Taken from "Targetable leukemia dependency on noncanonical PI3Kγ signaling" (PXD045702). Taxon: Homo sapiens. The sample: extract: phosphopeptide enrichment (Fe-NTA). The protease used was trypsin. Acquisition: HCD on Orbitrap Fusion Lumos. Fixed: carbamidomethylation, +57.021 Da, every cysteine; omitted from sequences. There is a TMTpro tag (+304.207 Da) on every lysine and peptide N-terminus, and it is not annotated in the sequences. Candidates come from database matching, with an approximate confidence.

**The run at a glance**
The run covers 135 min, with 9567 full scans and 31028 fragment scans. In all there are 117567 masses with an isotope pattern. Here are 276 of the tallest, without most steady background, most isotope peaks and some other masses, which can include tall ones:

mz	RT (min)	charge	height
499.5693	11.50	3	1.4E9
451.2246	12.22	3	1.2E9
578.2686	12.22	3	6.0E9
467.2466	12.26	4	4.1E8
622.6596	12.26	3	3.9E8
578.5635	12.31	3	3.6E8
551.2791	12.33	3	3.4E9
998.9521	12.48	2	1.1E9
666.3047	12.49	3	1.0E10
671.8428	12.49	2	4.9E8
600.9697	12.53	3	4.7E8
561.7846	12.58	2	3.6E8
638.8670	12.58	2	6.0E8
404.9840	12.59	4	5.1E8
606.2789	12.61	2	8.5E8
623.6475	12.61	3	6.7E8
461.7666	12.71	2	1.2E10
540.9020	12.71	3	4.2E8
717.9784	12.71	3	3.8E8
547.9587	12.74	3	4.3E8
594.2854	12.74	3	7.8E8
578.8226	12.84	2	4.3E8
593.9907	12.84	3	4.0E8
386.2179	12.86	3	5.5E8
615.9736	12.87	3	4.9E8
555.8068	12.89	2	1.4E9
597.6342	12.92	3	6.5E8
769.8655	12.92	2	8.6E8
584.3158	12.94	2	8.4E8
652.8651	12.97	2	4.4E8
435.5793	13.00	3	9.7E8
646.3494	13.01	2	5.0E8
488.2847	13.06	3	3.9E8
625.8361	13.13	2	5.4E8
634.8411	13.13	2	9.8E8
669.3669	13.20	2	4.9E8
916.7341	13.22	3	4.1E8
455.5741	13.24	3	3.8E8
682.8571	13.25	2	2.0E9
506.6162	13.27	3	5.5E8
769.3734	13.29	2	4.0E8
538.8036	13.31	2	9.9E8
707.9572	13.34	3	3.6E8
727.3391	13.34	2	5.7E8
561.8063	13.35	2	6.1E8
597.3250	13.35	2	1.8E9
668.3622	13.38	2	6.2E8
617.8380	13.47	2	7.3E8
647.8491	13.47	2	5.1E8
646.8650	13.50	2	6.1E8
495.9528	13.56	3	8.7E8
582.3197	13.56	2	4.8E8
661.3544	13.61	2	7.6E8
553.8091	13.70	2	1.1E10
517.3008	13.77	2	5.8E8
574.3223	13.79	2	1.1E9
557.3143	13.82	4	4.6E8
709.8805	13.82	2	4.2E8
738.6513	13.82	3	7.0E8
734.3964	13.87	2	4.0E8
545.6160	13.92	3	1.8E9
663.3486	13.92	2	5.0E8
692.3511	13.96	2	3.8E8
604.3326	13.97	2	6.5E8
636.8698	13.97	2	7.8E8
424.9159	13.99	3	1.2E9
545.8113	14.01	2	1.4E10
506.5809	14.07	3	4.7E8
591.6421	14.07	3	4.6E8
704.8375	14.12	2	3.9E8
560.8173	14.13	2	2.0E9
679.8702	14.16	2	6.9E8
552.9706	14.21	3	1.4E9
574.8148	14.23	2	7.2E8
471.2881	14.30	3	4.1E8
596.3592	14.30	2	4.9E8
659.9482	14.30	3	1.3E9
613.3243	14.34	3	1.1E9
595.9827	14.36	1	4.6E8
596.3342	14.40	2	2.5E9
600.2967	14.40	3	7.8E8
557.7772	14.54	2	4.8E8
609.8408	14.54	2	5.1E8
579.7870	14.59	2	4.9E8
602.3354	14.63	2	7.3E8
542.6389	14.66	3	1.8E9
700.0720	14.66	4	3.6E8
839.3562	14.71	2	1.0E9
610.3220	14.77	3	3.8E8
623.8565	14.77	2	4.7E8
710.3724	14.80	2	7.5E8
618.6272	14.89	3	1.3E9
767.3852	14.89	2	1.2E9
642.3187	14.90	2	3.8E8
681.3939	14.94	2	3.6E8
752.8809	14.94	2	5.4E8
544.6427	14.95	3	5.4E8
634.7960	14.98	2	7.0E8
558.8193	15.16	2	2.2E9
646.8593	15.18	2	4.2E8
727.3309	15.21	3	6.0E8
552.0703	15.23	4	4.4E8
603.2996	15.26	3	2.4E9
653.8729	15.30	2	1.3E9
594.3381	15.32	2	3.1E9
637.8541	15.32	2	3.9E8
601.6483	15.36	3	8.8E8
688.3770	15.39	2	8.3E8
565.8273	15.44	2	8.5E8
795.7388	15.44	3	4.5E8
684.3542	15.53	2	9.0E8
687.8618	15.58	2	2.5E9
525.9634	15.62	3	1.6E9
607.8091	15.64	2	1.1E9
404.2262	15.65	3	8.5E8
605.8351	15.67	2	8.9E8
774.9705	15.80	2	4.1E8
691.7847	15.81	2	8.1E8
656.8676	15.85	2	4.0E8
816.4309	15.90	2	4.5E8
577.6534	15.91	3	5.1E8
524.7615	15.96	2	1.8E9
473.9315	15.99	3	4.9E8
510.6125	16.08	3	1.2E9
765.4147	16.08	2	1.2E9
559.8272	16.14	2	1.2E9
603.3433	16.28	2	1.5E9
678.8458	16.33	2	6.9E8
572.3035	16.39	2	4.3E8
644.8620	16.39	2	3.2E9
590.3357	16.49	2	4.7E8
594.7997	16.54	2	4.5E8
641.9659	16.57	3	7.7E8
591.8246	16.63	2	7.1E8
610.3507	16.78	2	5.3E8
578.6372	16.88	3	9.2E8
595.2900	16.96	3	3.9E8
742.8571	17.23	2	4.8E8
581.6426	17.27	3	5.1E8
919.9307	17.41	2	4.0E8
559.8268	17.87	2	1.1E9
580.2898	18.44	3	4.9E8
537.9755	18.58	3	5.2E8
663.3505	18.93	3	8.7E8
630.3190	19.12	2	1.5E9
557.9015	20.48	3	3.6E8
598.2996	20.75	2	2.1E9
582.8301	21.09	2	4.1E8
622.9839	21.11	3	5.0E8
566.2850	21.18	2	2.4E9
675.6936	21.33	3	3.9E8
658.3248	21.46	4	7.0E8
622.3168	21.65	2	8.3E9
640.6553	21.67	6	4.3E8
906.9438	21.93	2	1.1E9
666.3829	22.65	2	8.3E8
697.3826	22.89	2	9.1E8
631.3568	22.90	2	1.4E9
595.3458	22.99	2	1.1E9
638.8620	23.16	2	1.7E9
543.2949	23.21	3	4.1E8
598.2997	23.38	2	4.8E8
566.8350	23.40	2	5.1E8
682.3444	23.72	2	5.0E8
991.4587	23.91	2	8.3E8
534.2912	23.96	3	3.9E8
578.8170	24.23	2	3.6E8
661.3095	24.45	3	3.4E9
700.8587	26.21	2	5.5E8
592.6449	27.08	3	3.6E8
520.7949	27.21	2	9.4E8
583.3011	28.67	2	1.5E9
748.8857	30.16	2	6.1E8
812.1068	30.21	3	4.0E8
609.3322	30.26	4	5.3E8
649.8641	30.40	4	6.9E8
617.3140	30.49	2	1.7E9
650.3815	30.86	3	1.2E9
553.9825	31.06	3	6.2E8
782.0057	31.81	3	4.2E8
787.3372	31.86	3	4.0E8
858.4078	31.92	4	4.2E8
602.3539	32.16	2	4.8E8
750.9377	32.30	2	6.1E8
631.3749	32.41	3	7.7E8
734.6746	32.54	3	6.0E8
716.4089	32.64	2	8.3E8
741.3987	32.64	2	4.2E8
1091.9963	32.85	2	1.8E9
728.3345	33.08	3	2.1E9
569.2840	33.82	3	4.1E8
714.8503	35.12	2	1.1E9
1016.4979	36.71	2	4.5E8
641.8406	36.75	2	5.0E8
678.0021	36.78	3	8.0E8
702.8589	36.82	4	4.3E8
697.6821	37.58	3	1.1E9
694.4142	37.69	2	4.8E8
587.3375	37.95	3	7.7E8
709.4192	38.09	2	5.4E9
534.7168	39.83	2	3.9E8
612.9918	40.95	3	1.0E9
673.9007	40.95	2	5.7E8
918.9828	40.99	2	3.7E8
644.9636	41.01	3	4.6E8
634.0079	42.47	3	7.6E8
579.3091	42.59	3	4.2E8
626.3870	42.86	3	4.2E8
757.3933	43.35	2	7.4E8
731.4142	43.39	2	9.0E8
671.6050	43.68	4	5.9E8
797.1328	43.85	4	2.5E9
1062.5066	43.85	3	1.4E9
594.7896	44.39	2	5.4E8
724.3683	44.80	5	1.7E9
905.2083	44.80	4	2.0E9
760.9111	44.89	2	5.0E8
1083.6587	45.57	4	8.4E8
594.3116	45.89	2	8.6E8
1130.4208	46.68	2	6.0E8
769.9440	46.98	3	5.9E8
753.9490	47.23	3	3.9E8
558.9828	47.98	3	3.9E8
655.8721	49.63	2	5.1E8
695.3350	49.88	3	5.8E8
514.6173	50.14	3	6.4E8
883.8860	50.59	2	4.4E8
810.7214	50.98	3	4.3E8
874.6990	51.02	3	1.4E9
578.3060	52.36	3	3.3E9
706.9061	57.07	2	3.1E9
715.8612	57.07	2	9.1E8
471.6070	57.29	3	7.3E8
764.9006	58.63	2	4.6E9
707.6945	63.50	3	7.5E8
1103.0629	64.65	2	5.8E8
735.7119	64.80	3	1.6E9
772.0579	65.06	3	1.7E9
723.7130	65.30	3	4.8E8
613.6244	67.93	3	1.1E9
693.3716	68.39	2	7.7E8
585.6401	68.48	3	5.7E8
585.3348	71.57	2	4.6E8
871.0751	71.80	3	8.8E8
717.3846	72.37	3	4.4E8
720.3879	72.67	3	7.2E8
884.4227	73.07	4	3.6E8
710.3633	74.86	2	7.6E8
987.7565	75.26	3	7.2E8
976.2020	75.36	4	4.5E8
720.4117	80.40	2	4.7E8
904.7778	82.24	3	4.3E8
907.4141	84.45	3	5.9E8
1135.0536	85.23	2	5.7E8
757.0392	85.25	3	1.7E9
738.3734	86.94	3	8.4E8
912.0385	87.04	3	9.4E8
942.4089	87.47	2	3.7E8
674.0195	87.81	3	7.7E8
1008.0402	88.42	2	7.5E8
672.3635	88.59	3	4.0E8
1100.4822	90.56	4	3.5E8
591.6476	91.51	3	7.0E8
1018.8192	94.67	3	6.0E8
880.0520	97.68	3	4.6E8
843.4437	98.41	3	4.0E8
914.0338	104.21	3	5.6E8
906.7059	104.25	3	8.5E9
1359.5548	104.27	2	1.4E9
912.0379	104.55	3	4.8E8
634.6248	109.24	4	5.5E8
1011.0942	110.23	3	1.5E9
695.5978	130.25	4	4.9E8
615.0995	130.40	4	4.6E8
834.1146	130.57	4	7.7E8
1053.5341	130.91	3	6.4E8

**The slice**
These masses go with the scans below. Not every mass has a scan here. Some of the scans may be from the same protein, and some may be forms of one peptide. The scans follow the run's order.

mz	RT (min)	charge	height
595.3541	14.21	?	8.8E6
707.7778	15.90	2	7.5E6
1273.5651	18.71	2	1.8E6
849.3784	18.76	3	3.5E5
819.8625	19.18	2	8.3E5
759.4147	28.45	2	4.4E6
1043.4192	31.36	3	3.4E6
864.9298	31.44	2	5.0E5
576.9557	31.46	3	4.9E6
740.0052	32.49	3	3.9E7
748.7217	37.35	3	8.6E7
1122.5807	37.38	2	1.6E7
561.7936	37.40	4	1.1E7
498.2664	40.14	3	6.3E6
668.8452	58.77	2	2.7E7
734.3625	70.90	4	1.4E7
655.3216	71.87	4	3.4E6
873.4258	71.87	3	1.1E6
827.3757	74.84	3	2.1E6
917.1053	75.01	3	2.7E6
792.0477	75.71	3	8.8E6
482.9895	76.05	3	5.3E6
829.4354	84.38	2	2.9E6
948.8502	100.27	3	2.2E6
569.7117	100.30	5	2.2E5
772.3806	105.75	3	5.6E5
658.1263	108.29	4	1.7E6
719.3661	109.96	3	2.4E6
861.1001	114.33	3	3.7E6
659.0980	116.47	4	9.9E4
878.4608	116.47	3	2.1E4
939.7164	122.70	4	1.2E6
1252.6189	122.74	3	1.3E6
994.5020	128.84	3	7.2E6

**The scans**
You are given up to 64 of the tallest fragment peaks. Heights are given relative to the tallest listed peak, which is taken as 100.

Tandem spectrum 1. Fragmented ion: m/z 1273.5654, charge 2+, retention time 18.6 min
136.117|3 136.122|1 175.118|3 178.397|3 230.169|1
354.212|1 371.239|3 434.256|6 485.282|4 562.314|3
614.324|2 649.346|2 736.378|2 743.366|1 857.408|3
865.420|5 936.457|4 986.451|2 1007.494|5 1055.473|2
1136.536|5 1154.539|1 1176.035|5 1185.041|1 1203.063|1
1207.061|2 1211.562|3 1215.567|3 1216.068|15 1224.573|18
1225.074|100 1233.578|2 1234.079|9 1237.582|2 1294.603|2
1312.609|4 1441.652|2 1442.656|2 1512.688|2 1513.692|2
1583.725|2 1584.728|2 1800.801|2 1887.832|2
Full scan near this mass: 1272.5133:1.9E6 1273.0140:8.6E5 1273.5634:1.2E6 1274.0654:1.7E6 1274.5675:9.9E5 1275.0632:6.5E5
Sequence: EQSSEAAETGVS[Phospho]ENEENPVR
Conf.: 0.99
Source protein: Sister chromatid cohesion protein PDS5 homolog A (PDS5A, Q29RF7)
Assignments: y1 175.118 | y3-NH3 354.212 | y3 371.239 | b1 434.256 | y4 485.282 | b2 562.314 | y5 614.324 | b3 649.346 | b4 736.378 | y6 743.366 | y7 857.408 | b5 865.420 | b6 936.457 | y8 986.451 | b7 1007.494 | y9-H3PO4 1055.473 | b8 1136.536 | y10-H3PO4 1154.539 | y11-H3PO4 1211.562 | prec-H3PO4^2 1224.573 | b9 1237.582 | b10 1294.603 | y12-H3PO4 1312.609 | y13-H3PO4 1441.652 | y13-H3PO4 isotope 1442.656 | y14-H3PO4 1512.688 | y14-H3PO4 isotope 1513.692 | y15-H3PO4 1583.725 | y15-H3PO4 isotope 1584.728

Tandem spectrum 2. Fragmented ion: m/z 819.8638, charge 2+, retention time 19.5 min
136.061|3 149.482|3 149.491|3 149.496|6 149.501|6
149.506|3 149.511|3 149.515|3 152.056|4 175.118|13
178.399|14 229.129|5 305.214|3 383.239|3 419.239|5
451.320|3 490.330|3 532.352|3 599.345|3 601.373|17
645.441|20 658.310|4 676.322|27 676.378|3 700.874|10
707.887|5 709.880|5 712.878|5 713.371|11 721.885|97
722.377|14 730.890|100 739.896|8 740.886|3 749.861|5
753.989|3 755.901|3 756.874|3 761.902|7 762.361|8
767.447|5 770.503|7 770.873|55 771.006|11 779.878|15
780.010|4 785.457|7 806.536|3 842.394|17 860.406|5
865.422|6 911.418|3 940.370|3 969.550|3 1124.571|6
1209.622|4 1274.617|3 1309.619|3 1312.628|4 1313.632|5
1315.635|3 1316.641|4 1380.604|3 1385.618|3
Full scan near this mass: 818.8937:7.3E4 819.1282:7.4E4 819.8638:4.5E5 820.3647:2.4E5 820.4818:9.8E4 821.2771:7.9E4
Sequence: ARS[Phospho]PS[Phospho]PCPFR
Conf.: 0.99
Source protein: Inositol-trisphosphate 3-kinase B (ITPKB, P27987)
Assignments: y1 175.118 | cleaved tag 305.214 | y3 419.239 | b2 532.352 | b3-H3PO4 601.373 | y5 676.322 | prec-H3PO4^2 770.873 | y7-H3PO4 842.394 | b5-H3PO4 865.422 | y7 940.370

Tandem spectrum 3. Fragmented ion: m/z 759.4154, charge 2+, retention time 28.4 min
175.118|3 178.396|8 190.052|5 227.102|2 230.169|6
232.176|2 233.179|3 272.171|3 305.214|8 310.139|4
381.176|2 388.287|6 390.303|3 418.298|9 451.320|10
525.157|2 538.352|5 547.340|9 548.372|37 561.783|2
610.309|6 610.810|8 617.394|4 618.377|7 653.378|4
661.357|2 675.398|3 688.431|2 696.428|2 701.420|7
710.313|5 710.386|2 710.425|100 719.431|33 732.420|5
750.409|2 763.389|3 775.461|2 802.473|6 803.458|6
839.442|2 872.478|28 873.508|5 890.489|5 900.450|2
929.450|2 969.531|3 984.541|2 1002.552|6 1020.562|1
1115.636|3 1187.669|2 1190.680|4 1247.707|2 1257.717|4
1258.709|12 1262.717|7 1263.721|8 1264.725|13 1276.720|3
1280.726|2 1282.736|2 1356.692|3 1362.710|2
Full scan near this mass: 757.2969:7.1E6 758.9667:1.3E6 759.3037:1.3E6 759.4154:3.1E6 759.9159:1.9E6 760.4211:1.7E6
Sequence: LEAGGAS[Phospho]PK
Conf.: 0.99
Source protein: Uncharacterized protein C6orf47 (C6orf47, O95873)
Assignments: cleaved tag 305.214 | a1 390.303 | b1 418.298 | y1 451.320 | b2 547.340 | y2 548.372 | y3-H3PO4 617.394 | b3 618.377 | b4 675.398 | y4-H3PO4 688.431 | prec-H3PO4^2 710.425 | b5 732.420 | prec-H2O^2 750.409 | a6 775.461 | y6-H3PO4 802.473 | b6 803.458 | b7-H3PO4 872.478 | y7-H3PO4 873.508 | y6 900.450 | b8-H3PO4 969.531 | y8-H3PO4 1002.552

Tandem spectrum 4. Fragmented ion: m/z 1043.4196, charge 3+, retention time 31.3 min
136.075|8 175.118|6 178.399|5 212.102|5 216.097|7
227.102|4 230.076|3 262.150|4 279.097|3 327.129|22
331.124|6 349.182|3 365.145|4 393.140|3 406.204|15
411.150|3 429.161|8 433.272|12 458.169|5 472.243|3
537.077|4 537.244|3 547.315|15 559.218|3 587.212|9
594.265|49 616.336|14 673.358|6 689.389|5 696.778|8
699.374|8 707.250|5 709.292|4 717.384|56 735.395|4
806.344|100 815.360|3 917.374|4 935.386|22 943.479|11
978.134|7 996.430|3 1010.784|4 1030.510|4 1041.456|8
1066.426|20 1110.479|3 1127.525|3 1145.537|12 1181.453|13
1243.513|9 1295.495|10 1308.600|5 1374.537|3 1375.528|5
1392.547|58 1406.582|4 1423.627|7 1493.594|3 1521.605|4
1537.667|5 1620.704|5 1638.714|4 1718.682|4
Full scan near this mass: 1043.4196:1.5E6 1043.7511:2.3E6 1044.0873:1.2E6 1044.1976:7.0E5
Sequence: QNS[Phospho]TPESDYDNTPNDMEPDGMGSSR
Conf.: 0.80
Could also be: QNST[Phospho]PESDYDNTPNDMEPDGMGSSR, probability 0.20
Source protein: ARF GTPase-activating protein GIT2 (GIT2, Q14161)
Assignments for the first candidate: Y immonium 136.075 | y1 175.118 | int PN 212.102 | int NT 216.097 | int PE 227.102 | int DN 230.076 | y2 262.150 | int DY 279.097 | int PND 327.129 | int DNT 331.124 | y3 349.182 | int YDN 393.140 | y4 406.204 | int PESD 429.161 | b1 433.272 | int PNDM 458.169 | y5 537.244 | b2 547.315 | int PNDME 587.212 | y6 594.265 | b3-H3PO4 616.336 | y13^2 696.778 | int PESDYD 707.250 | y7 709.292 | b4-H3PO4 717.384 | y8 806.344 | b4 815.360 | y9-H2O 917.374 | y9 935.386 | b6-H3PO4 943.479 | b7-H3PO4 1030.510 | b6 1041.456 | y10 1066.426 | b7-H2O 1110.479 | b8-H3PO4 1145.537 | y11 1181.453 | b8 1243.513 | y12 1295.495 | b9-H3PO4 1308.600 | y13-H2O 1374.537 | y13-NH3 1375.528 | y13 1392.547 | b9 1406.582 | b10-H3PO4 1423.627 | y14 1493.594 | b10 1521.605 | b11-H3PO4 1537.667 | b12-H3PO4 1638.714 | b12-H2O 1718.682

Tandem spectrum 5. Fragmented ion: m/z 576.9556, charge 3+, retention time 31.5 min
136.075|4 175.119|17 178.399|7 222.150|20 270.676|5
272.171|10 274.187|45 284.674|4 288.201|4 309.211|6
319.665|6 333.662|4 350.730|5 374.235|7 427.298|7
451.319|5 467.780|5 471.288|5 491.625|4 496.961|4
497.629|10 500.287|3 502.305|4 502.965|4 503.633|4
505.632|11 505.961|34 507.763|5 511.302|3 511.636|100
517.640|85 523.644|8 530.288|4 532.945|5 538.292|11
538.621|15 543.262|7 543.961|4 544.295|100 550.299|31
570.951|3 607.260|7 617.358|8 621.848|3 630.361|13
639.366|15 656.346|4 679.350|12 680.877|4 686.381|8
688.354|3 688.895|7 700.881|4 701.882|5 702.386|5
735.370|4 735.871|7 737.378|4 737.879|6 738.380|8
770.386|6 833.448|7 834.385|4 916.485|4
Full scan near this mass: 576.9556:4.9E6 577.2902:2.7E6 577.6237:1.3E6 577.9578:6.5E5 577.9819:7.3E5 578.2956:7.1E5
Sequence: RRT[Phospho]FS[Phospho]LTEVR
Conf.: 0.95
Source protein: Chromosome-associated kinesin KIF4A (KIF4A, O95239)
Assignments: y1 175.119 | y2 274.187 | b2^2 309.211 | b3-H3PO4^2 350.730 | b5-H3PO4^2 507.763 | prec-H3PO4^3 544.295 | prec-H2O^3 570.951 | y5 617.358 | b8-H3PO4^2 679.350 | y6-H3PO4 686.381 | y7-H3PO4 833.448

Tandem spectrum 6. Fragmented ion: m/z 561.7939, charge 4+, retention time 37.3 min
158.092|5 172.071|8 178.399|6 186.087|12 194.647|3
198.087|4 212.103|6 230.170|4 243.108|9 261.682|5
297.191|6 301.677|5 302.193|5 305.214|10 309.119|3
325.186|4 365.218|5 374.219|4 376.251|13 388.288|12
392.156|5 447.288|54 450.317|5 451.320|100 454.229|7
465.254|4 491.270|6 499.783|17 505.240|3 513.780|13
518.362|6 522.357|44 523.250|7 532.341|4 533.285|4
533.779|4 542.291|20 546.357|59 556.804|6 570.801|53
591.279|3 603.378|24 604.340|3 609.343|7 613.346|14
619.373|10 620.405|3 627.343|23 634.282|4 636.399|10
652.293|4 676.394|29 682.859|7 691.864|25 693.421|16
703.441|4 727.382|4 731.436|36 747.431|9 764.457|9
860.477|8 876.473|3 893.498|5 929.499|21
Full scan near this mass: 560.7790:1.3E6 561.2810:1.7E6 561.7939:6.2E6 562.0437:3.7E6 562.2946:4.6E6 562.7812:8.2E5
Sequence: AAVGQES[Phospho]PGGLEAGNAK
Conf.: 0.99
Source protein: Sister chromatid cohesion protein PDS5 homolog A (PDS5A, Q29RF7)
Assignments: int GQ-CO 158.092 | int GN 172.071 | int GQ 186.087 | int PGG 212.103 | int AGN 243.108 | y2^2 261.682 | cleaved tag 305.214 | int PGGL 325.186 | y5-NH3^2 374.219 | b1 376.251 | b2 447.288 | y1 451.320 | int PGGLE 454.229 | a3 518.362 | y2 522.357 | b3 546.357 | b4 603.378 | y10^2 609.343 | y3-NH3 619.373 | y3 636.399 | y4-NH3 676.394 | y4 693.421 | a5 703.441 | b5 731.436 | y5-NH3 747.431 | y5 764.457 | b6 860.477 | y6-NH3 876.473 | y6 893.498 | b7-H3PO4 929.499

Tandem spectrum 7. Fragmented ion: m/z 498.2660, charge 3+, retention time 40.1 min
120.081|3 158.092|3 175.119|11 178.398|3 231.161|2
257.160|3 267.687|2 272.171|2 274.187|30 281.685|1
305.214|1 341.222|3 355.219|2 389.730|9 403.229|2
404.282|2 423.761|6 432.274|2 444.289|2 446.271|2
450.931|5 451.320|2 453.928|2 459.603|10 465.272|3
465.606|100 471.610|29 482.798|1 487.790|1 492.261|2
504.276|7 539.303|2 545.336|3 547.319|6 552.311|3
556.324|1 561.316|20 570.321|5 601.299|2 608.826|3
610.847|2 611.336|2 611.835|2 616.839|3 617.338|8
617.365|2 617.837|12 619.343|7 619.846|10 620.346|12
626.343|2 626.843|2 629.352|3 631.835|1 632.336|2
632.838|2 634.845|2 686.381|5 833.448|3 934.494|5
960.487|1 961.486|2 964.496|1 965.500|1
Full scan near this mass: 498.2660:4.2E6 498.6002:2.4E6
Relative to scan 5, this peptide measures about 236.07 Da lighter. Shared peaks include that scan's y1, y2 and y5.
Sequence: RTFS[Phospho]LTEVR
Conf.: 0.99
Source protein: Chromosome-associated kinesin KIF4A (KIF4A, O95239)
Assignments: F immonium 120.081 | y1-NH3 158.092 | y1 175.119 | b1^2 231.161 | y2-NH3 257.160 | y2 274.187 | b2^2 281.685 | cleaved tag 305.214 | b3^2 355.219 | b4-H3PO4^2 389.730 | y3 403.229 | b5-H3PO4^2 446.271 | prec-H3PO4^3 465.606 | prec-H2O^3 492.261 | y4 504.276 | b2-NH3 545.336 | b7-H3PO4^2 561.316 | b7-H2O^2 601.299 | b8-H3PO4^2 610.847 | y5 617.365 | y6-H3PO4 686.381 | y7-H3PO4 833.448 | y8-H3PO4 934.494

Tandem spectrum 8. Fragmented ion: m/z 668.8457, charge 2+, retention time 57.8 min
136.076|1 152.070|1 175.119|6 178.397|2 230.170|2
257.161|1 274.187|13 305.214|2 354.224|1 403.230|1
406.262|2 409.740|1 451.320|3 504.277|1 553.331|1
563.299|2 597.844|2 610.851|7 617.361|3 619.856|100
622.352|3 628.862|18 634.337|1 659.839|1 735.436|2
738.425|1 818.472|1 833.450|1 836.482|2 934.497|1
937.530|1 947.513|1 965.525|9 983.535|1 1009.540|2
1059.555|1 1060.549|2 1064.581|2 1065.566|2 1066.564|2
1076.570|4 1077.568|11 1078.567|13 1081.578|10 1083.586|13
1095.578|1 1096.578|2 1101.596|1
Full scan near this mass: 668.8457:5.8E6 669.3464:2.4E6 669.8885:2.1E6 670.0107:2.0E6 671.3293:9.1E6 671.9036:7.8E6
Relative to scan 7, this peptide measures about 156.10 Da lighter. The peaks in common include scan 7's y1, y2, y3, y4 and y5.
Sequence: TFS[Phospho]LTEVR
Conf.: 0.99
Source protein: Chromosome-associated kinesin KIF4A (KIF4A, O95239)
Assignments: y1 175.119 | y2-NH3 257.161 | y2 274.187 | cleaved tag 305.214 | y3 403.230 | b1 406.262 | y4 504.277 | b2 553.331 | y5 617.361 | prec-H3PO4^2 619.856 | b3-H3PO4 622.352 | prec-H2O^2 659.839 | b4-H3PO4 735.436 | y7-H3PO4 833.450 | b5-H3PO4 836.482 | b6-H3PO4 965.525

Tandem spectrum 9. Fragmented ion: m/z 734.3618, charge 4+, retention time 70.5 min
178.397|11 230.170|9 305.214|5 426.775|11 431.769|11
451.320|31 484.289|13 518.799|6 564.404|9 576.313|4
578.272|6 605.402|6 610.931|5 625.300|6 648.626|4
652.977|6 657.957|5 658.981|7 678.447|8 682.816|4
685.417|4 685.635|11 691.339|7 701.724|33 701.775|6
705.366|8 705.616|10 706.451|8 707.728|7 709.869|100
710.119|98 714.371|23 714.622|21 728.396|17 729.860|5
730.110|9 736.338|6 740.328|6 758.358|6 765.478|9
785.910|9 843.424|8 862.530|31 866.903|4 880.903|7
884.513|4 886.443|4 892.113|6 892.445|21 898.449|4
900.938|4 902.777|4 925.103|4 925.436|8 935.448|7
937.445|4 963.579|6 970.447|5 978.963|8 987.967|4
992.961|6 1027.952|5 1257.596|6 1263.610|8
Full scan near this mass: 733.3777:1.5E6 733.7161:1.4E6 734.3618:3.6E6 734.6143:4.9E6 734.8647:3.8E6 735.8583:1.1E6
Sequence: ERMYSYDDT[Phospho]DIGLEPGSGLK
Conf.: 0.55
Source protein: Cilia- and flagella-associated protein 47 (CFAP47, Q6ZTR5), if the peptide is right
Assignments: cleaved tag 305.214 | y6^2 431.769 | y1 451.320 | y2 564.404 | b7^2 625.300 | b8^2 682.816 | prec-H3PO4^4 709.869 | prec-H3PO4^4 isotope 710.119 | prec-H2O^4 729.860 | prec-NH3^4 730.110 | y5 765.478 | y12^2 785.910 | y13^2 843.424 | y6 862.530 | b12-H3PO4^2 866.903 | y14^2 900.938 | b14-H3PO4^2 987.967 | b14-H2O^2 1027.952

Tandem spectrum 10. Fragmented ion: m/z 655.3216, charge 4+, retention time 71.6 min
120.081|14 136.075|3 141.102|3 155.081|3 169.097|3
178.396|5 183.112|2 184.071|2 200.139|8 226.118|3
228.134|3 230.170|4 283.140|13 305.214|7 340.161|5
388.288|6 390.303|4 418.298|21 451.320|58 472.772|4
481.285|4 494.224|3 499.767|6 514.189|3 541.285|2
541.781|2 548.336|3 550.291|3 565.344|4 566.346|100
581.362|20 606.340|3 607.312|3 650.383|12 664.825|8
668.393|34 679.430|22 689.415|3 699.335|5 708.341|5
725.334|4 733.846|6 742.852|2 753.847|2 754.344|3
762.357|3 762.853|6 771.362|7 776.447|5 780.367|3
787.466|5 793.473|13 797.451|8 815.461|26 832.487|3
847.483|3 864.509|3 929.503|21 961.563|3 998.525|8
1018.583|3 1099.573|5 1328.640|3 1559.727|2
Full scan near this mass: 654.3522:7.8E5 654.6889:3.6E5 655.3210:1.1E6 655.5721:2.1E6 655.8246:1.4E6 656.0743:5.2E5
Sequence: IYSFNS[Phospho]TNDSSGPANLDK
Conf.: 0.98
Source protein: ATP-dependent RNA helicase DHX29 (DHX29, Q7Z478)
Assignments: F immonium 120.081 | Y immonium 136.075 | int PA-CO 141.102 | int GP 155.081 | int PA 169.097 | int NL-CO 200.139 | int GPA 226.118 | int NL 228.134 | int PAN 283.140 | cleaved tag 305.214 | int GPAN 340.161 | a1 390.303 | b1 418.298 | y1 451.320 | y6-NH3^2 472.772 | y6^2 481.285 | y2-H2O 548.336 | y2 566.346 | b2 581.362 | b3-H2O 650.383 | b3 668.393 | y3 679.430 | y4-NH3 776.447 | a4 787.466 | y4 793.473 | b4-H2O 797.451 | b4 815.461 | y5-NH3 847.483 | y5 864.509 | b5 929.503 | y6 961.563 | b6-H3PO4 998.525 | y7 1018.583 | b7-H3PO4 1099.573 | b9-H3PO4 1328.640 | b12-H3PO4 1559.727

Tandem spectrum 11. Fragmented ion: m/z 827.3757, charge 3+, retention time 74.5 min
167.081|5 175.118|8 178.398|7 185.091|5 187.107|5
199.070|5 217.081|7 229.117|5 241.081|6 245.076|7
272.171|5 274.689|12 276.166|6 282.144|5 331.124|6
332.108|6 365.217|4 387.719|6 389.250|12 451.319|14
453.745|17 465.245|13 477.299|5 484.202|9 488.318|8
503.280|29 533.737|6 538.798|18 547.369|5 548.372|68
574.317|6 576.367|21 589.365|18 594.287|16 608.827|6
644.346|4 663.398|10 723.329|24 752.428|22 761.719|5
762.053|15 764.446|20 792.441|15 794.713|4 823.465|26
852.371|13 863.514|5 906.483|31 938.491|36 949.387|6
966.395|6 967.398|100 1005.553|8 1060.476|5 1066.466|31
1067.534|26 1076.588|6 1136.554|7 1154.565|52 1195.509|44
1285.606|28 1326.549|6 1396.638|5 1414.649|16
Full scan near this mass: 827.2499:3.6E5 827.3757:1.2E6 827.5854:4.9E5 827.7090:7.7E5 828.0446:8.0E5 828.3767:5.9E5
Sequence: CEEEDVEMSEDAYTVLTR
Conf.: 0.99
Source protein: RuvB-like 2 (RUVBL2, Q9Y230)
Assignments: y1 175.118 | int SE-H2O 199.070 | int SE 217.081 | int VE 229.117 | int ED 245.076 | y2 276.166 | int SED 332.108 | y3 389.250 | b1 465.245 | y4 488.318 | y5 589.365 | b2 594.287 | b3 723.329 | y6 752.428 | y7 823.465 | b4 852.371 | y8 938.491 | b5-H2O 949.387 | b5 967.398 | b6 1066.466 | y9 1067.534 | y10-H2O 1136.554 | y10 1154.565 | b7 1195.509 | y11 1285.606 | b8 1326.549 | y12-H2O 1396.638 | y12 1414.649

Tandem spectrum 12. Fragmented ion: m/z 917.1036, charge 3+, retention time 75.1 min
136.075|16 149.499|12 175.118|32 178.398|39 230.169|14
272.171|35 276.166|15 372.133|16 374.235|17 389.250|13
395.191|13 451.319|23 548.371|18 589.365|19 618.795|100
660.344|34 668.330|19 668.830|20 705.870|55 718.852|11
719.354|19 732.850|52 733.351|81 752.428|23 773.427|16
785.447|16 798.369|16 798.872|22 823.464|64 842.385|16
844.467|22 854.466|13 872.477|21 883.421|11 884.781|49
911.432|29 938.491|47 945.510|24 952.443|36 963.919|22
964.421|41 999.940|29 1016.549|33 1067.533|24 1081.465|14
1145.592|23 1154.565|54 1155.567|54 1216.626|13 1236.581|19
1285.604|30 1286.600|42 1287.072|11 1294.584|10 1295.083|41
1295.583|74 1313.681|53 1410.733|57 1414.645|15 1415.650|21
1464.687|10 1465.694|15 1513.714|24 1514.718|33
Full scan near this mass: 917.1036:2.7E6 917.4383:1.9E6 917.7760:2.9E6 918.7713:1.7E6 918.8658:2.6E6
Against scan 11, this peptide measures about 269.18 Da heavier. Recurring here: scan 11's y5, y6, y7, y8, y9, y10, y11 and y12. Moved by the same mass: scan 11's b5 to 1236.581 (b7 here), b7 to 1464.687 (b9 here).
Sequence: IRCEEEDVEMSEDAYTVLTR
Conf.: 0.99
Source protein: RuvB-like 2 (RUVBL2, Q9Y230)
Assignments: Y immonium 136.075 | y1 175.118 | y2 276.166 | y3 389.250 | y5 589.365 | b7^2 618.795 | b8^2 668.330 | b8^2 isotope 668.830 | b9^2 732.850 | b9^2 isotope 733.351 | y6 752.428 | b10^2 798.369 | b10^2 isotope 798.872 | y7 823.464 | prec-NH3^3 911.432 | y8 938.491 | b13^2 963.919 | b13^2 isotope 964.421 | y9 1067.533 | y10 1154.565 | y10 isotope 1155.567 | b7 1236.581 | y11 1285.604 | y11 isotope 1286.600 | y12 1414.645 | y12 isotope 1415.650 | b9 1464.687 | b9 isotope 1465.694 | y13 1513.714 | y13 isotope 1514.718

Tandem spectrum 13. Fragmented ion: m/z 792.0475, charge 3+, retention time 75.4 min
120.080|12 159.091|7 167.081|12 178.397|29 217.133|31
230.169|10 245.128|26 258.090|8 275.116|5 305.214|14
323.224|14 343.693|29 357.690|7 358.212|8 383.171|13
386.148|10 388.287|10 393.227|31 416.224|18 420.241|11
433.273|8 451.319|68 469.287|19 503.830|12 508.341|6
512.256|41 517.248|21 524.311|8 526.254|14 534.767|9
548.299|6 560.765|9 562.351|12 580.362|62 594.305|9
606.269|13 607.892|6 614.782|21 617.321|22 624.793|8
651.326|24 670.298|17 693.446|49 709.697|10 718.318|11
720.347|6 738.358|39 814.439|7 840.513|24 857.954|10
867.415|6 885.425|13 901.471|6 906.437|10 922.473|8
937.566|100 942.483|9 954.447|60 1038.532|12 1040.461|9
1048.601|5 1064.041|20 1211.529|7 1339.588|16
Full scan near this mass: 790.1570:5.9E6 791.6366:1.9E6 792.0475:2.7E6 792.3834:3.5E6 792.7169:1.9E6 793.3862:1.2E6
Sequence: DSSGSFS[Phospho]PCQPFLEK
Conf.: 0.99
Source protein: Uncharacterized protein C15orf39 (C15orf39, Q6ZRI6)
Assignments: F immonium 120.080 | int PF-CO 217.133 | int PF 245.128 | int PC 258.090 | cleaved tag 305.214 | int PFL 358.212 | int PCQ 386.148 | b1 420.241 | y1 451.319 | y5^2 469.287 | y6-H2O^2 524.311 | y2-H2O 562.351 | y2 580.362 | b3 594.305 | b4 651.326 | y3 693.446 | b5-H2O 720.347 | b5 738.358 | y4 840.513 | b6-H2O 867.415 | b6 885.425 | y5 937.566 | b7-H3PO4 954.447 | y6-NH3 1048.601 | b9-H3PO4 1211.529 | b10-H3PO4 1339.588

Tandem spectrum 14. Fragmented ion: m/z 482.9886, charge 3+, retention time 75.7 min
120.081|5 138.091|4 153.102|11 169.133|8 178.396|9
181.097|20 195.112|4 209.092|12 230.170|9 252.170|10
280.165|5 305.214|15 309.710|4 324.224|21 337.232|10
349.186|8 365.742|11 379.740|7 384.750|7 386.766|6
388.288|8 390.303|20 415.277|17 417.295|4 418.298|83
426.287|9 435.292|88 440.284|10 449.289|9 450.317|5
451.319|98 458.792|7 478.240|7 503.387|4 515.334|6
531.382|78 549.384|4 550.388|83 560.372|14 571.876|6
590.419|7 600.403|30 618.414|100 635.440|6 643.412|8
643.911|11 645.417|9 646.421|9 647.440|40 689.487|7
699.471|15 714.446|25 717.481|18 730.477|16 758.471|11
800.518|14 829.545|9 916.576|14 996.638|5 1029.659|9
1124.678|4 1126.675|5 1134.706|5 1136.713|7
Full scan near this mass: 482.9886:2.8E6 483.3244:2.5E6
Sequence: IISVT[Dehydrated]PVK
Conf.: 0.90
Source protein: Sister chromatid cohesion protein PDS5 homolog A (PDS5A, Q29RF7)
Assignments: int T[Dehydrated]P-CO 153.102 | int T[Dehydrated]P 181.097 | int VT[Dehydrated]P 280.165 | cleaved tag 305.214 | y3^2 324.224 | y4^2 365.742 | a1 390.303 | y5^2 415.277 | b1 418.298 | y1 451.319 | y6^2 458.792 | a2 503.387 | y7^2 515.334 | b2 531.382 | y2 550.388 | a3 590.419 | b3-H2O 600.403 | b3 618.414 | y3 647.440 | a4 689.487 | b4-H2O 699.471 | b4 717.481 | y4 730.477 | b5 800.518 | y5 829.545 | y6 916.576 | b7 996.638 | y7 1029.659

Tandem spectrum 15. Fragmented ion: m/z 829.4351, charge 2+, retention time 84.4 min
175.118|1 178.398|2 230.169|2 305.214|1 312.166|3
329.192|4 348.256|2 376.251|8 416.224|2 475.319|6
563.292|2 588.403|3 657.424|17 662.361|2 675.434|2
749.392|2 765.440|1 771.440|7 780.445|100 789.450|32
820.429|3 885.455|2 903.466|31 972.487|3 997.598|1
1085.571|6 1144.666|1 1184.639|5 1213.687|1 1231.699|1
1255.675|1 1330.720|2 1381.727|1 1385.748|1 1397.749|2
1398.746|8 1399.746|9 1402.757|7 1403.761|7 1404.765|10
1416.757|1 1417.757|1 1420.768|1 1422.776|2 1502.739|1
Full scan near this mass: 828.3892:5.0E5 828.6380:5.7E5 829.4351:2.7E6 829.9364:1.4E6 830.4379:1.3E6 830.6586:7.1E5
Sequence: AVLS[Phospho]PGSVFSPGR
Conf.: 0.99
Source protein: Inositol-trisphosphate 3-kinase B (ITPKB, P27987)
Assignments: y1 175.118 | cleaved tag 305.214 | y3-NH3 312.166 | y3 329.192 | a1 348.256 | b1 376.251 | y4 416.224 | b2 475.319 | y5 563.292 | b3 588.403 | b4-H3PO4 657.424 | y6 662.361 | y7 749.392 | prec-H3PO4^2 780.445 | prec-H2O^2 820.429 | y9-H2O 885.455 | y9 903.466 | y10-H3PO4 972.487 | b8-H3PO4 997.598 | y11-H3PO4 1085.571 | b9-H3PO4 1144.666 | y12-H3PO4 1184.639 | b10-H3PO4 1231.699

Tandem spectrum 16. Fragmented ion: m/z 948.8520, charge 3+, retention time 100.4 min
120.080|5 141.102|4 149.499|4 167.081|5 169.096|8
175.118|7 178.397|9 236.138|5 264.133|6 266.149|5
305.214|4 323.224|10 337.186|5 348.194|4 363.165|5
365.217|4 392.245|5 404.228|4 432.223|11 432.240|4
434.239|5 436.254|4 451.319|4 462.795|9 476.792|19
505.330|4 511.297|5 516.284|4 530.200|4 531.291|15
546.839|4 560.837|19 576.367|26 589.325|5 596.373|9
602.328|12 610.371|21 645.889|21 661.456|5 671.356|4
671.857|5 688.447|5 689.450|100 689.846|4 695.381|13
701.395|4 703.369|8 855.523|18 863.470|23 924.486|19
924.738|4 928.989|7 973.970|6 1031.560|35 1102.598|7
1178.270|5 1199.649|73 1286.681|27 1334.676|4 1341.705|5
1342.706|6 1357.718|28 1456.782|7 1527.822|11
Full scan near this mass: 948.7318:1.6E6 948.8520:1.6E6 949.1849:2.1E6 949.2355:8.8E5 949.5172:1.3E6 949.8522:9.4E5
Sequence: SLALPS[Phospho]PPAVAVASPAPAPAPSPAPAR
Conf.: 0.99
Source protein: Uncharacterized protein C15orf39 (C15orf39, Q6ZRI6)
Assignments: int PA-CO 141.102 | int PA 169.096 | y1 175.118 | int PPA 266.149 | cleaved tag 305.214 | int PAPA 337.186 | y7^2 348.194 | int PPAV 365.217 | b1 392.245 | y9^2 432.240 | int PAPAP 434.239 | int PPAVA 436.254 | b2 505.330 | y5 511.297 | y11^2 516.284 | int PS[Phospho]PPA 530.200 | b3 576.367 | a4 661.456 | b4 689.450 | y7 695.381 | b6-H3PO4 855.523 | y9 863.470 | y11 1031.560 | y12 1102.598 | y13 1199.649 | y14 1286.681 | y15 1357.718 | y16 1456.782 | y17 1527.822

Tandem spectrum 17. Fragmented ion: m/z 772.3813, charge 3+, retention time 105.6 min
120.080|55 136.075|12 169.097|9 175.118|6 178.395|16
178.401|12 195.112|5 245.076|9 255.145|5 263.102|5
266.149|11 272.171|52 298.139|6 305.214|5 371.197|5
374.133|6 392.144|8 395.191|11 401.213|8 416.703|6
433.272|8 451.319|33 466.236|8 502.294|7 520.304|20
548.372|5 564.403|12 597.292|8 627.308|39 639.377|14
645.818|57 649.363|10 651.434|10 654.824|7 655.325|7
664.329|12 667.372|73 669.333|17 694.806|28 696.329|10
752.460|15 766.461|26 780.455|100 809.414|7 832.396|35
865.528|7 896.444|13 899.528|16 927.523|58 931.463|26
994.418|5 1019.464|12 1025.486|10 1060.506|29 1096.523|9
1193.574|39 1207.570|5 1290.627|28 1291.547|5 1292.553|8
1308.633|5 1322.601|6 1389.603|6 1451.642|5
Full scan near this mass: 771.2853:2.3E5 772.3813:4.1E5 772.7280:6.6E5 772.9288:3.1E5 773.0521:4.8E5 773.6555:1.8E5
Sequence: GASFLFPPAESLS[Phospho]PEEPR
Conf.: 0.98
Source protein: Inositol-trisphosphate 3-kinase B (ITPKB, P27987)
Assignments: F immonium 120.080 | int PA 169.097 | y1 175.118 | int PP 195.112 | y2-NH3 255.145 | int PPA 266.149 | y2 272.171 | int PAE 298.139 | cleaved tag 305.214 | int PPAE 395.191 | y3 401.213 | b2 433.272 | b3-H2O 502.294 | b3 520.304 | y11-H3PO4^2 597.292 | y5 627.308 | a4 639.377 | y12-H3PO4^2 645.818 | b4-H2O 649.363 | b4 667.372 | y12^2 694.806 | y6-H3PO4 696.329 | a5 752.460 | b5 780.455 | y7-H3PO4 809.414 | y8-H3PO4 896.444 | a6 899.528 | b6 927.523 | y8 994.418 | y9-H3PO4 1025.486 | y10-H3PO4 1096.523 | y11-H3PO4 1193.574 | y12-H3PO4 1290.627 | y11 1291.547 | y11 isotope 1292.553

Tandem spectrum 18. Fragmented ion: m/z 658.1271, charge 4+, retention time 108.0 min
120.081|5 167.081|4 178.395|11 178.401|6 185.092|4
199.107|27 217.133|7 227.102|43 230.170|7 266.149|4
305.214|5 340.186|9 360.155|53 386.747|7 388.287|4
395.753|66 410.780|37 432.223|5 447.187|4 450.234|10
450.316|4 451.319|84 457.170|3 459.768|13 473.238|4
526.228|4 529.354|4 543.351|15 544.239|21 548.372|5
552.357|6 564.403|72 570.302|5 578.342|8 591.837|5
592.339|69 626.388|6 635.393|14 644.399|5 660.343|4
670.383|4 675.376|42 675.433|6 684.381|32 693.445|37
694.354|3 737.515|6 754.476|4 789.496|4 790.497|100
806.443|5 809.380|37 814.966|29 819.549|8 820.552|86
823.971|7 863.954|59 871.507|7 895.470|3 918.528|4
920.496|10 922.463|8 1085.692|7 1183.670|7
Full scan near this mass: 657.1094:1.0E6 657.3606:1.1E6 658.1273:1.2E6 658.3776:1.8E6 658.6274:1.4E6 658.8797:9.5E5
Sequence: KT[Phospho]PPAPSPFDLPELK
Conf.: 0.99
Source protein: Chromosome-associated kinesin KIF4A (KIF4A, O95239)
Assignments: F immonium 120.081 | int PS-H2O 167.081 | int PS 185.092 | int PE-CO 199.107 | int PE 227.102 | int PPA 266.149 | cleaved tag 305.214 | int LPE 340.186 | int PFD 360.155 | y4-H2O^2 386.747 | y4^2 395.753 | b2-H3PO4^2 410.780 | int SPFD 447.187 | int PPAPS 450.234 | y1 451.319 | b2^2 459.768 | int PFDL 473.238 | b5-H3PO4^2 543.351 | int PSPFD 544.239 | y2 564.403 | b5^2 592.339 | b7-H3PO4^2 635.393 | y3-H2O 675.433 | b7^2 684.381 | y3 693.445 | b1 737.515 | y4 790.497 | b9^2 806.443 | b10-H3PO4^2 814.966 | b2-H3PO4 820.552 | b10^2 863.954 | b11-H3PO4^2 871.507 | b2 918.528 | b11^2 920.496 | b5-H3PO4 1085.692 | b5 1183.670

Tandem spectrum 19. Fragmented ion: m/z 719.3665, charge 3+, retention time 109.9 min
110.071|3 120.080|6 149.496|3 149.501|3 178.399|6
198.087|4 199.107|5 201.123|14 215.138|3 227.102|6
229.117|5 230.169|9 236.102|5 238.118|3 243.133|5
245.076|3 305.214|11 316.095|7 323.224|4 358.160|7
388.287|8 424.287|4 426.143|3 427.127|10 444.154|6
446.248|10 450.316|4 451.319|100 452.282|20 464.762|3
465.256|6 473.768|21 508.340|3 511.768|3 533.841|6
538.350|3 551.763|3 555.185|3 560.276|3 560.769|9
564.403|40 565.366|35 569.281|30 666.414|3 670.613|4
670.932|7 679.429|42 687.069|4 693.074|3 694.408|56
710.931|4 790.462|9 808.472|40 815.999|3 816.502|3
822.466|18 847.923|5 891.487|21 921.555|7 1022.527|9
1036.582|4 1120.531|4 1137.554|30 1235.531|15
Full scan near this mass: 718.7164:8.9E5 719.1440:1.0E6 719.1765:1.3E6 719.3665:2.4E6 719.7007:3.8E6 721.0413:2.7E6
Sequence: FLEQS[Phospho]MDIEDLK
Conf.: 0.99
Source protein: Chromosome-associated kinesin KIF4A (KIF4A, O95239) (or a close relative)
Assignments: F immonium 120.080 | int DI-CO 201.123 | int LE-CO 215.138 | int DI 229.117 | int LE 243.133 | int ED 245.076 | cleaved tag 305.214 | int DIE 358.160 | a1 424.287 | y1 451.319 | b1 452.282 | y2 564.403 | b2 565.366 | a3 666.414 | y3 679.429 | b3 694.408 | y4-H2O 790.462 | y4 808.472 | b4 822.466 | b5-H3PO4 891.487 | y5 921.555 | b6-H3PO4 1022.527 | y6 1036.582 | b7-H3PO4 1137.554 | b7 1235.531

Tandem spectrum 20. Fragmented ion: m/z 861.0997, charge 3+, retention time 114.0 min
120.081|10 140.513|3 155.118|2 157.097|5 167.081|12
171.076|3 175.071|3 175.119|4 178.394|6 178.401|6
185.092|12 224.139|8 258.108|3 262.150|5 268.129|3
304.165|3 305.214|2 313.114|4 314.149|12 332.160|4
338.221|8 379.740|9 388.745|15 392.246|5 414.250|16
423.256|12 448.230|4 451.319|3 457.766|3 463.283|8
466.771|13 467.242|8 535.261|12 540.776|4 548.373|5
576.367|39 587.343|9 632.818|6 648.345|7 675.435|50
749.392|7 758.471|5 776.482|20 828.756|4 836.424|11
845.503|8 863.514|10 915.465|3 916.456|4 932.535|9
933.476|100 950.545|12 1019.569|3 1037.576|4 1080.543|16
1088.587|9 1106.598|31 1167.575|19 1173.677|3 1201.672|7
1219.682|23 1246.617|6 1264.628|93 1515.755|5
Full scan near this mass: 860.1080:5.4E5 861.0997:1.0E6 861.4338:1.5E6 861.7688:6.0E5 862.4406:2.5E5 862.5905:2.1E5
Sequence: SALVTSSSS[Phospho]LPSFPSTLSWSR
Conf.: 0.95
Source protein: ARF GTPase-activating protein GIT2 (GIT2, Q14161)
Assignments: F immonium 120.081 | int PS-CO 157.097 | int PS-H2O 167.081 | int SS 175.071 | y1 175.119 | int PS 185.092 | y2 262.150 | cleaved tag 305.214 | int PSF-H2O 314.149 | int PSF 332.160 | b1 392.246 | y3 448.230 | b2 463.283 | y8^2 467.242 | y4 535.261 | y9^2 540.776 | a3 548.373 | b3 576.367 | y11^2 632.818 | y5 648.345 | b4 675.435 | y6 749.392 | b5-H2O 758.471 | b5 776.482 | y7 836.424 | b6-H2O 845.503 | b6 863.514 | y8-H2O 915.465 | y8-NH3 916.456 | b7-H2O 932.535 | y8 933.476 | b7 950.545 | b8-H2O 1019.569 | b8 1037.576 | y9 1080.543 | b9-H3PO4 1106.598 | y10 1167.575 | b10-H3PO4 1219.682 | y11-H2O 1246.617 | y11 1264.628

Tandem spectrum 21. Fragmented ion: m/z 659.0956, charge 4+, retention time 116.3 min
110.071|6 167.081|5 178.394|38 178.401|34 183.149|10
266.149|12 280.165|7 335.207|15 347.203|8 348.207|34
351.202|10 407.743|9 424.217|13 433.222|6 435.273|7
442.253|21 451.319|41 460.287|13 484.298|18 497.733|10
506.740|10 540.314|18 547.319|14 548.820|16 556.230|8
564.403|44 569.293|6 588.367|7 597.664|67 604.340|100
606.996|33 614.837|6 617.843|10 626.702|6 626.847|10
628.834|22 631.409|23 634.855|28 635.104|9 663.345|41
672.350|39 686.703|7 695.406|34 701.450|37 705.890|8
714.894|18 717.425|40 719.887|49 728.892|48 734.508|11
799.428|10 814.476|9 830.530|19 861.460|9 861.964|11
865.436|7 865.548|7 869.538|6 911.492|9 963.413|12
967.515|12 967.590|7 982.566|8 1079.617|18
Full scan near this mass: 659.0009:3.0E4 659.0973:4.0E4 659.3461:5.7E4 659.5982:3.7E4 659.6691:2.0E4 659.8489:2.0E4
Sequence: LELGLHECSLPVS[Phospho]PLGSIATR
Conf.: 0.99
Source protein: Isoform 2 of Centrosomal protein of 63 kDa (CEP63, Q96MT8-2) (or a close relative)
Assignments: H immonium 110.071 | y3 347.203 | y8^2 407.743 | y9-H3PO4^2 442.253 | y4 460.287 | b6^2 484.298 | y11-H3PO4^2 540.314 | y5 547.319 | b7^2 548.820 | y6 604.340 | b8^2 628.834 | b9-H2O^2 663.345 | b9^2 672.350 | y7 717.425 | b10-H2O^2 719.887 | b10^2 728.892 | y8 814.476 | b5 830.530 | b13-H3PO4^2 861.460 | b13-H3PO4^2 isotope 861.964 | b6 967.590 | y10-H3PO4 982.566 | y11-H3PO4 1079.617

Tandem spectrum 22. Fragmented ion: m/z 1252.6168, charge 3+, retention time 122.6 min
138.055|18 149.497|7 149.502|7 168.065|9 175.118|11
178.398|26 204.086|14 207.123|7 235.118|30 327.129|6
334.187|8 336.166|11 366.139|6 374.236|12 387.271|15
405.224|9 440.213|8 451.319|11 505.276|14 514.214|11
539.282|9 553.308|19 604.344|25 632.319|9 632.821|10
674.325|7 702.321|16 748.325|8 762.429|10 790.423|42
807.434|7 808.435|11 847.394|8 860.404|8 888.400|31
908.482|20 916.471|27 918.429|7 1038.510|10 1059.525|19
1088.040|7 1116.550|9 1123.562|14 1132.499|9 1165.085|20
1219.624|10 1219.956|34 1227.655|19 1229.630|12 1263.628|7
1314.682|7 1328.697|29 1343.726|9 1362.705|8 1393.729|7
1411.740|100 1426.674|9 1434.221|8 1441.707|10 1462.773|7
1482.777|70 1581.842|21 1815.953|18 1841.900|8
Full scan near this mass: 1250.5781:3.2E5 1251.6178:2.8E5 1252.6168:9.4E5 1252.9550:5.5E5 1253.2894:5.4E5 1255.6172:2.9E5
Sequence: S[Phospho]MVWPGDGLVPDTAEPHVAPSPTLPSTEDVIR picked at isotope +1
Conf.: 0.99
Source protein: ARF GTPase-activating protein GIT2 (GIT2, Q14161)
Assignments: y1 175.118 | int PH-CO 207.123 | int PH 235.118 | int PGDG 327.129 | int PHV 334.187 | y3 387.271 | int PHVA 405.224 | int PGDGL 440.213 | b2-H3PO4 505.276 | int PDTAE 514.214 | int PGDGLV 539.282 | b3-H3PO4 604.344 | a3 674.325 | b3 702.321 | b4-H3PO4 790.423 | a4 860.404 | b4 888.400 | y17^2 908.482 | y8 916.471 | b17-H3PO4^2 1038.510 | b7-H3PO4 1059.525 | b18-H3PO4^2 1088.040 | y21^2 1116.550 | b19-H3PO4^2 1123.562 | y22^2 1165.085 | prec-H3PO4^3 1219.624 | prec-H3PO4^3 isotope 1219.956 | y11 1227.655 | b9-H3PO4 1229.630 | y12 1314.682 | b10-H3PO4 1328.697 | y13-H2O 1393.729 | y13 1411.740 | b10 1426.674 | y28^2 1434.221 | y14 1482.777 | y15 1581.842 | y17 1815.953 | b15-H3PO4 1841.900

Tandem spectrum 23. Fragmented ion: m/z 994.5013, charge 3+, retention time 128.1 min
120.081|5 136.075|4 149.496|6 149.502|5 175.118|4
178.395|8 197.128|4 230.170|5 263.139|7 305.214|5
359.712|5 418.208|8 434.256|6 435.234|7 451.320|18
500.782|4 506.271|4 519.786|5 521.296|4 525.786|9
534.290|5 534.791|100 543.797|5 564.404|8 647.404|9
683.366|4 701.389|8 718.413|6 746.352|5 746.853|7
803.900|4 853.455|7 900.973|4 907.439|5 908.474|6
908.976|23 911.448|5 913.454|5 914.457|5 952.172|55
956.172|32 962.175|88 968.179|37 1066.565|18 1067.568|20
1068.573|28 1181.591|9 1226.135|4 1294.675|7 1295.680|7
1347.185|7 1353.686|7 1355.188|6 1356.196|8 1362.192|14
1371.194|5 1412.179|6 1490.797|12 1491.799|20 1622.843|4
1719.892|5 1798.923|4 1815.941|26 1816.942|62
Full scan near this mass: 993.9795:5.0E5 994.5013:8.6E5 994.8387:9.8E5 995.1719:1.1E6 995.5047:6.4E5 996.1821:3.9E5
Sequence: EGARPPSS[Phospho]PPMPVIDNVFSLAPYR
Conf.: 0.85
Could also be: EGARPPS[Phospho]SPPMPVIDNVFSLAPYR, probability 0.05
Source protein: Uncharacterized protein C15orf39 (C15orf39, Q6ZRI6)
Assignments for the first candidate: F immonium 120.081 | Y immonium 136.075 | y1 175.118 | cleaved tag 305.214 | b4^2 359.712 | y3-NH3 418.208 | b1 434.256 | y3 435.234 | y4 506.271 | b8-H3PO4^2 534.791 | b4-NH3 701.389 | b4 718.413 | b11^2 746.352 | b11^2 isotope 746.853 | y7 853.455 | y16^2 908.474 | y9 1066.565 | y9 isotope 1067.568 | b8-H3PO4 1068.573 | y10 1181.591 | y11 1294.675 | y11 isotope 1295.680 | y13 1490.797 | y13 isotope 1491.799 | y16-NH3 1798.923 | y16 1815.941

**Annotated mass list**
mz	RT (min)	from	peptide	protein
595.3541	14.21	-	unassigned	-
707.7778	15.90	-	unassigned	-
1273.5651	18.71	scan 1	EQSSEAAETGVS[Phospho]ENEENPVR	PDS5A
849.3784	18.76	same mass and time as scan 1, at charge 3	EQSSEAAETGVS[Phospho]ENEENPVR	PDS5A
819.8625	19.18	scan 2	ARS[Phospho]PS[Phospho]PCPFR	ITPKB
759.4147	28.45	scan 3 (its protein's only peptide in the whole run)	LEAGGAS[Phospho]PK	C6orf47 (rests on one peptide)
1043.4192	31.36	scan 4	QNS[Phospho]TPESDYDNTPNDMEPDGMGSSR (site uncertain)	GIT2
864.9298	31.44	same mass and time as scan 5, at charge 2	RRT[Phospho]FS[Phospho]LTEVR	KIF4A
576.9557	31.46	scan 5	RRT[Phospho]FS[Phospho]LTEVR	KIF4A
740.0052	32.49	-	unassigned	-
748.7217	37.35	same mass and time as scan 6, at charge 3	AAVGQES[Phospho]PGGLEAGNAK	PDS5A
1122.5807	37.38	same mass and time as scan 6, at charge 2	AAVGQES[Phospho]PGGLEAGNAK	PDS5A
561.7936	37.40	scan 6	AAVGQES[Phospho]PGGLEAGNAK	PDS5A
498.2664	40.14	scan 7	RTFS[Phospho]LTEVR	KIF4A
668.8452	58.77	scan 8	TFS[Phospho]LTEVR	KIF4A
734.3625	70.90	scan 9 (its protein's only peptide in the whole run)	ERMYSYDDT[Phospho]DIGLEPGSGLK (uncertain)	CFAP47, if the peptide is right (rests on one peptide)
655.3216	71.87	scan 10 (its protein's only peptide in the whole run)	IYSFNS[Phospho]TNDSSGPANLDK	DHX29 (rests on one peptide)
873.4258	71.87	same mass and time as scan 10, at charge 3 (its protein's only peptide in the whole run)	IYSFNS[Phospho]TNDSSGPANLDK	DHX29 (rests on one peptide)
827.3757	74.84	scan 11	CEEEDVEMSEDAYTVLTR	RUVBL2
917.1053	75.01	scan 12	IRCEEEDVEMSEDAYTVLTR	RUVBL2
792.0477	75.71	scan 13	DSSGSFS[Phospho]PCQPFLEK	C15orf39
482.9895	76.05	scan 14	IISVT[Dehydrated]PVK	PDS5A
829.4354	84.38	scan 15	AVLS[Phospho]PGSVFSPGR	ITPKB
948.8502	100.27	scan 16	SLALPS[Phospho]PPAVAVASPAPAPAPSPAPAR	C15orf39
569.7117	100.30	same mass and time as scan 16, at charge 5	SLALPS[Phospho]PPAVAVASPAPAPAPSPAPAR	C15orf39
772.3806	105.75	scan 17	GASFLFPPAESLS[Phospho]PEEPR	ITPKB
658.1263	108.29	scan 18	KT[Phospho]PPAPSPFDLPELK	KIF4A
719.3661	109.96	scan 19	FLEQS[Phospho]MDIEDLK	KIF4A (or a close relative)
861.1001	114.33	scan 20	SALVTSSSS[Phospho]LPSFPSTLSWSR	GIT2
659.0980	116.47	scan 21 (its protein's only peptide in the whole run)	LELGLHECSLPVS[Phospho]PLGSIATR	CEP63 (or a close relative) (rests on one peptide)
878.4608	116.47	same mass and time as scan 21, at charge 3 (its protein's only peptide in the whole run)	LELGLHECSLPVS[Phospho]PLGSIATR	CEP63 (or a close relative) (rests on one peptide)
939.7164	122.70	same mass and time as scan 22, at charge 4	S[Phospho]MVWPGDGLVPDTAEPHVAPSPTLPSTEDVIR picked at isotope +1	GIT2
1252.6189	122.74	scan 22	S[Phospho]MVWPGDGLVPDTAEPHVAPSPTLPSTEDVIR picked at isotope +1	GIT2
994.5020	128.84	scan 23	EGARPPSS[Phospho]PPMPVIDNVFSLAPYR (site uncertain)	C15orf39

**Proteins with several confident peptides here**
- Scans 1, 6 and 14: 3 peptides of Sister chromatid cohesion protein PDS5 homolog A (PDS5A, Q29RF7). These scans cover residues 1184-1211 and 1299-1315 of its 1337 residues.
- Scans 2, 15 and 17: 3 peptides of Inositol-trisphosphate 3-kinase B (ITPKB, P27987). These scans cover residues 40-70 and 172-181 of its 946 residues.
- Scans 4, 20 and 22: 3 peptides of ARF GTPase-activating protein GIT2 (GIT2, Q14161). These scans cover residues 551-571, 584-608 and 614-645 of its 759 residues.
- Scans 5, 7, 8, 18 and 19: 5 peptides of Chromosome-associated kinesin KIF4A (KIF4A, O95239). These scans cover residues 797-806, 1034-1045 and 1180-1194 of its 1232 residues. 1 of the peptides could also come from a close relative.
- Scans 11 and 12: 2 peptides of RuvB-like 2 (RUVBL2, Q9Y230). These scans cover residues 373-392 of its 463 residues.
- Scans 13, 16 and 23: 3 peptides of Uncharacterized protein C15orf39 (C15orf39, Q6ZRI6). These scans cover residues 202-216, 490-513 and 705-731 of its 1047 residues.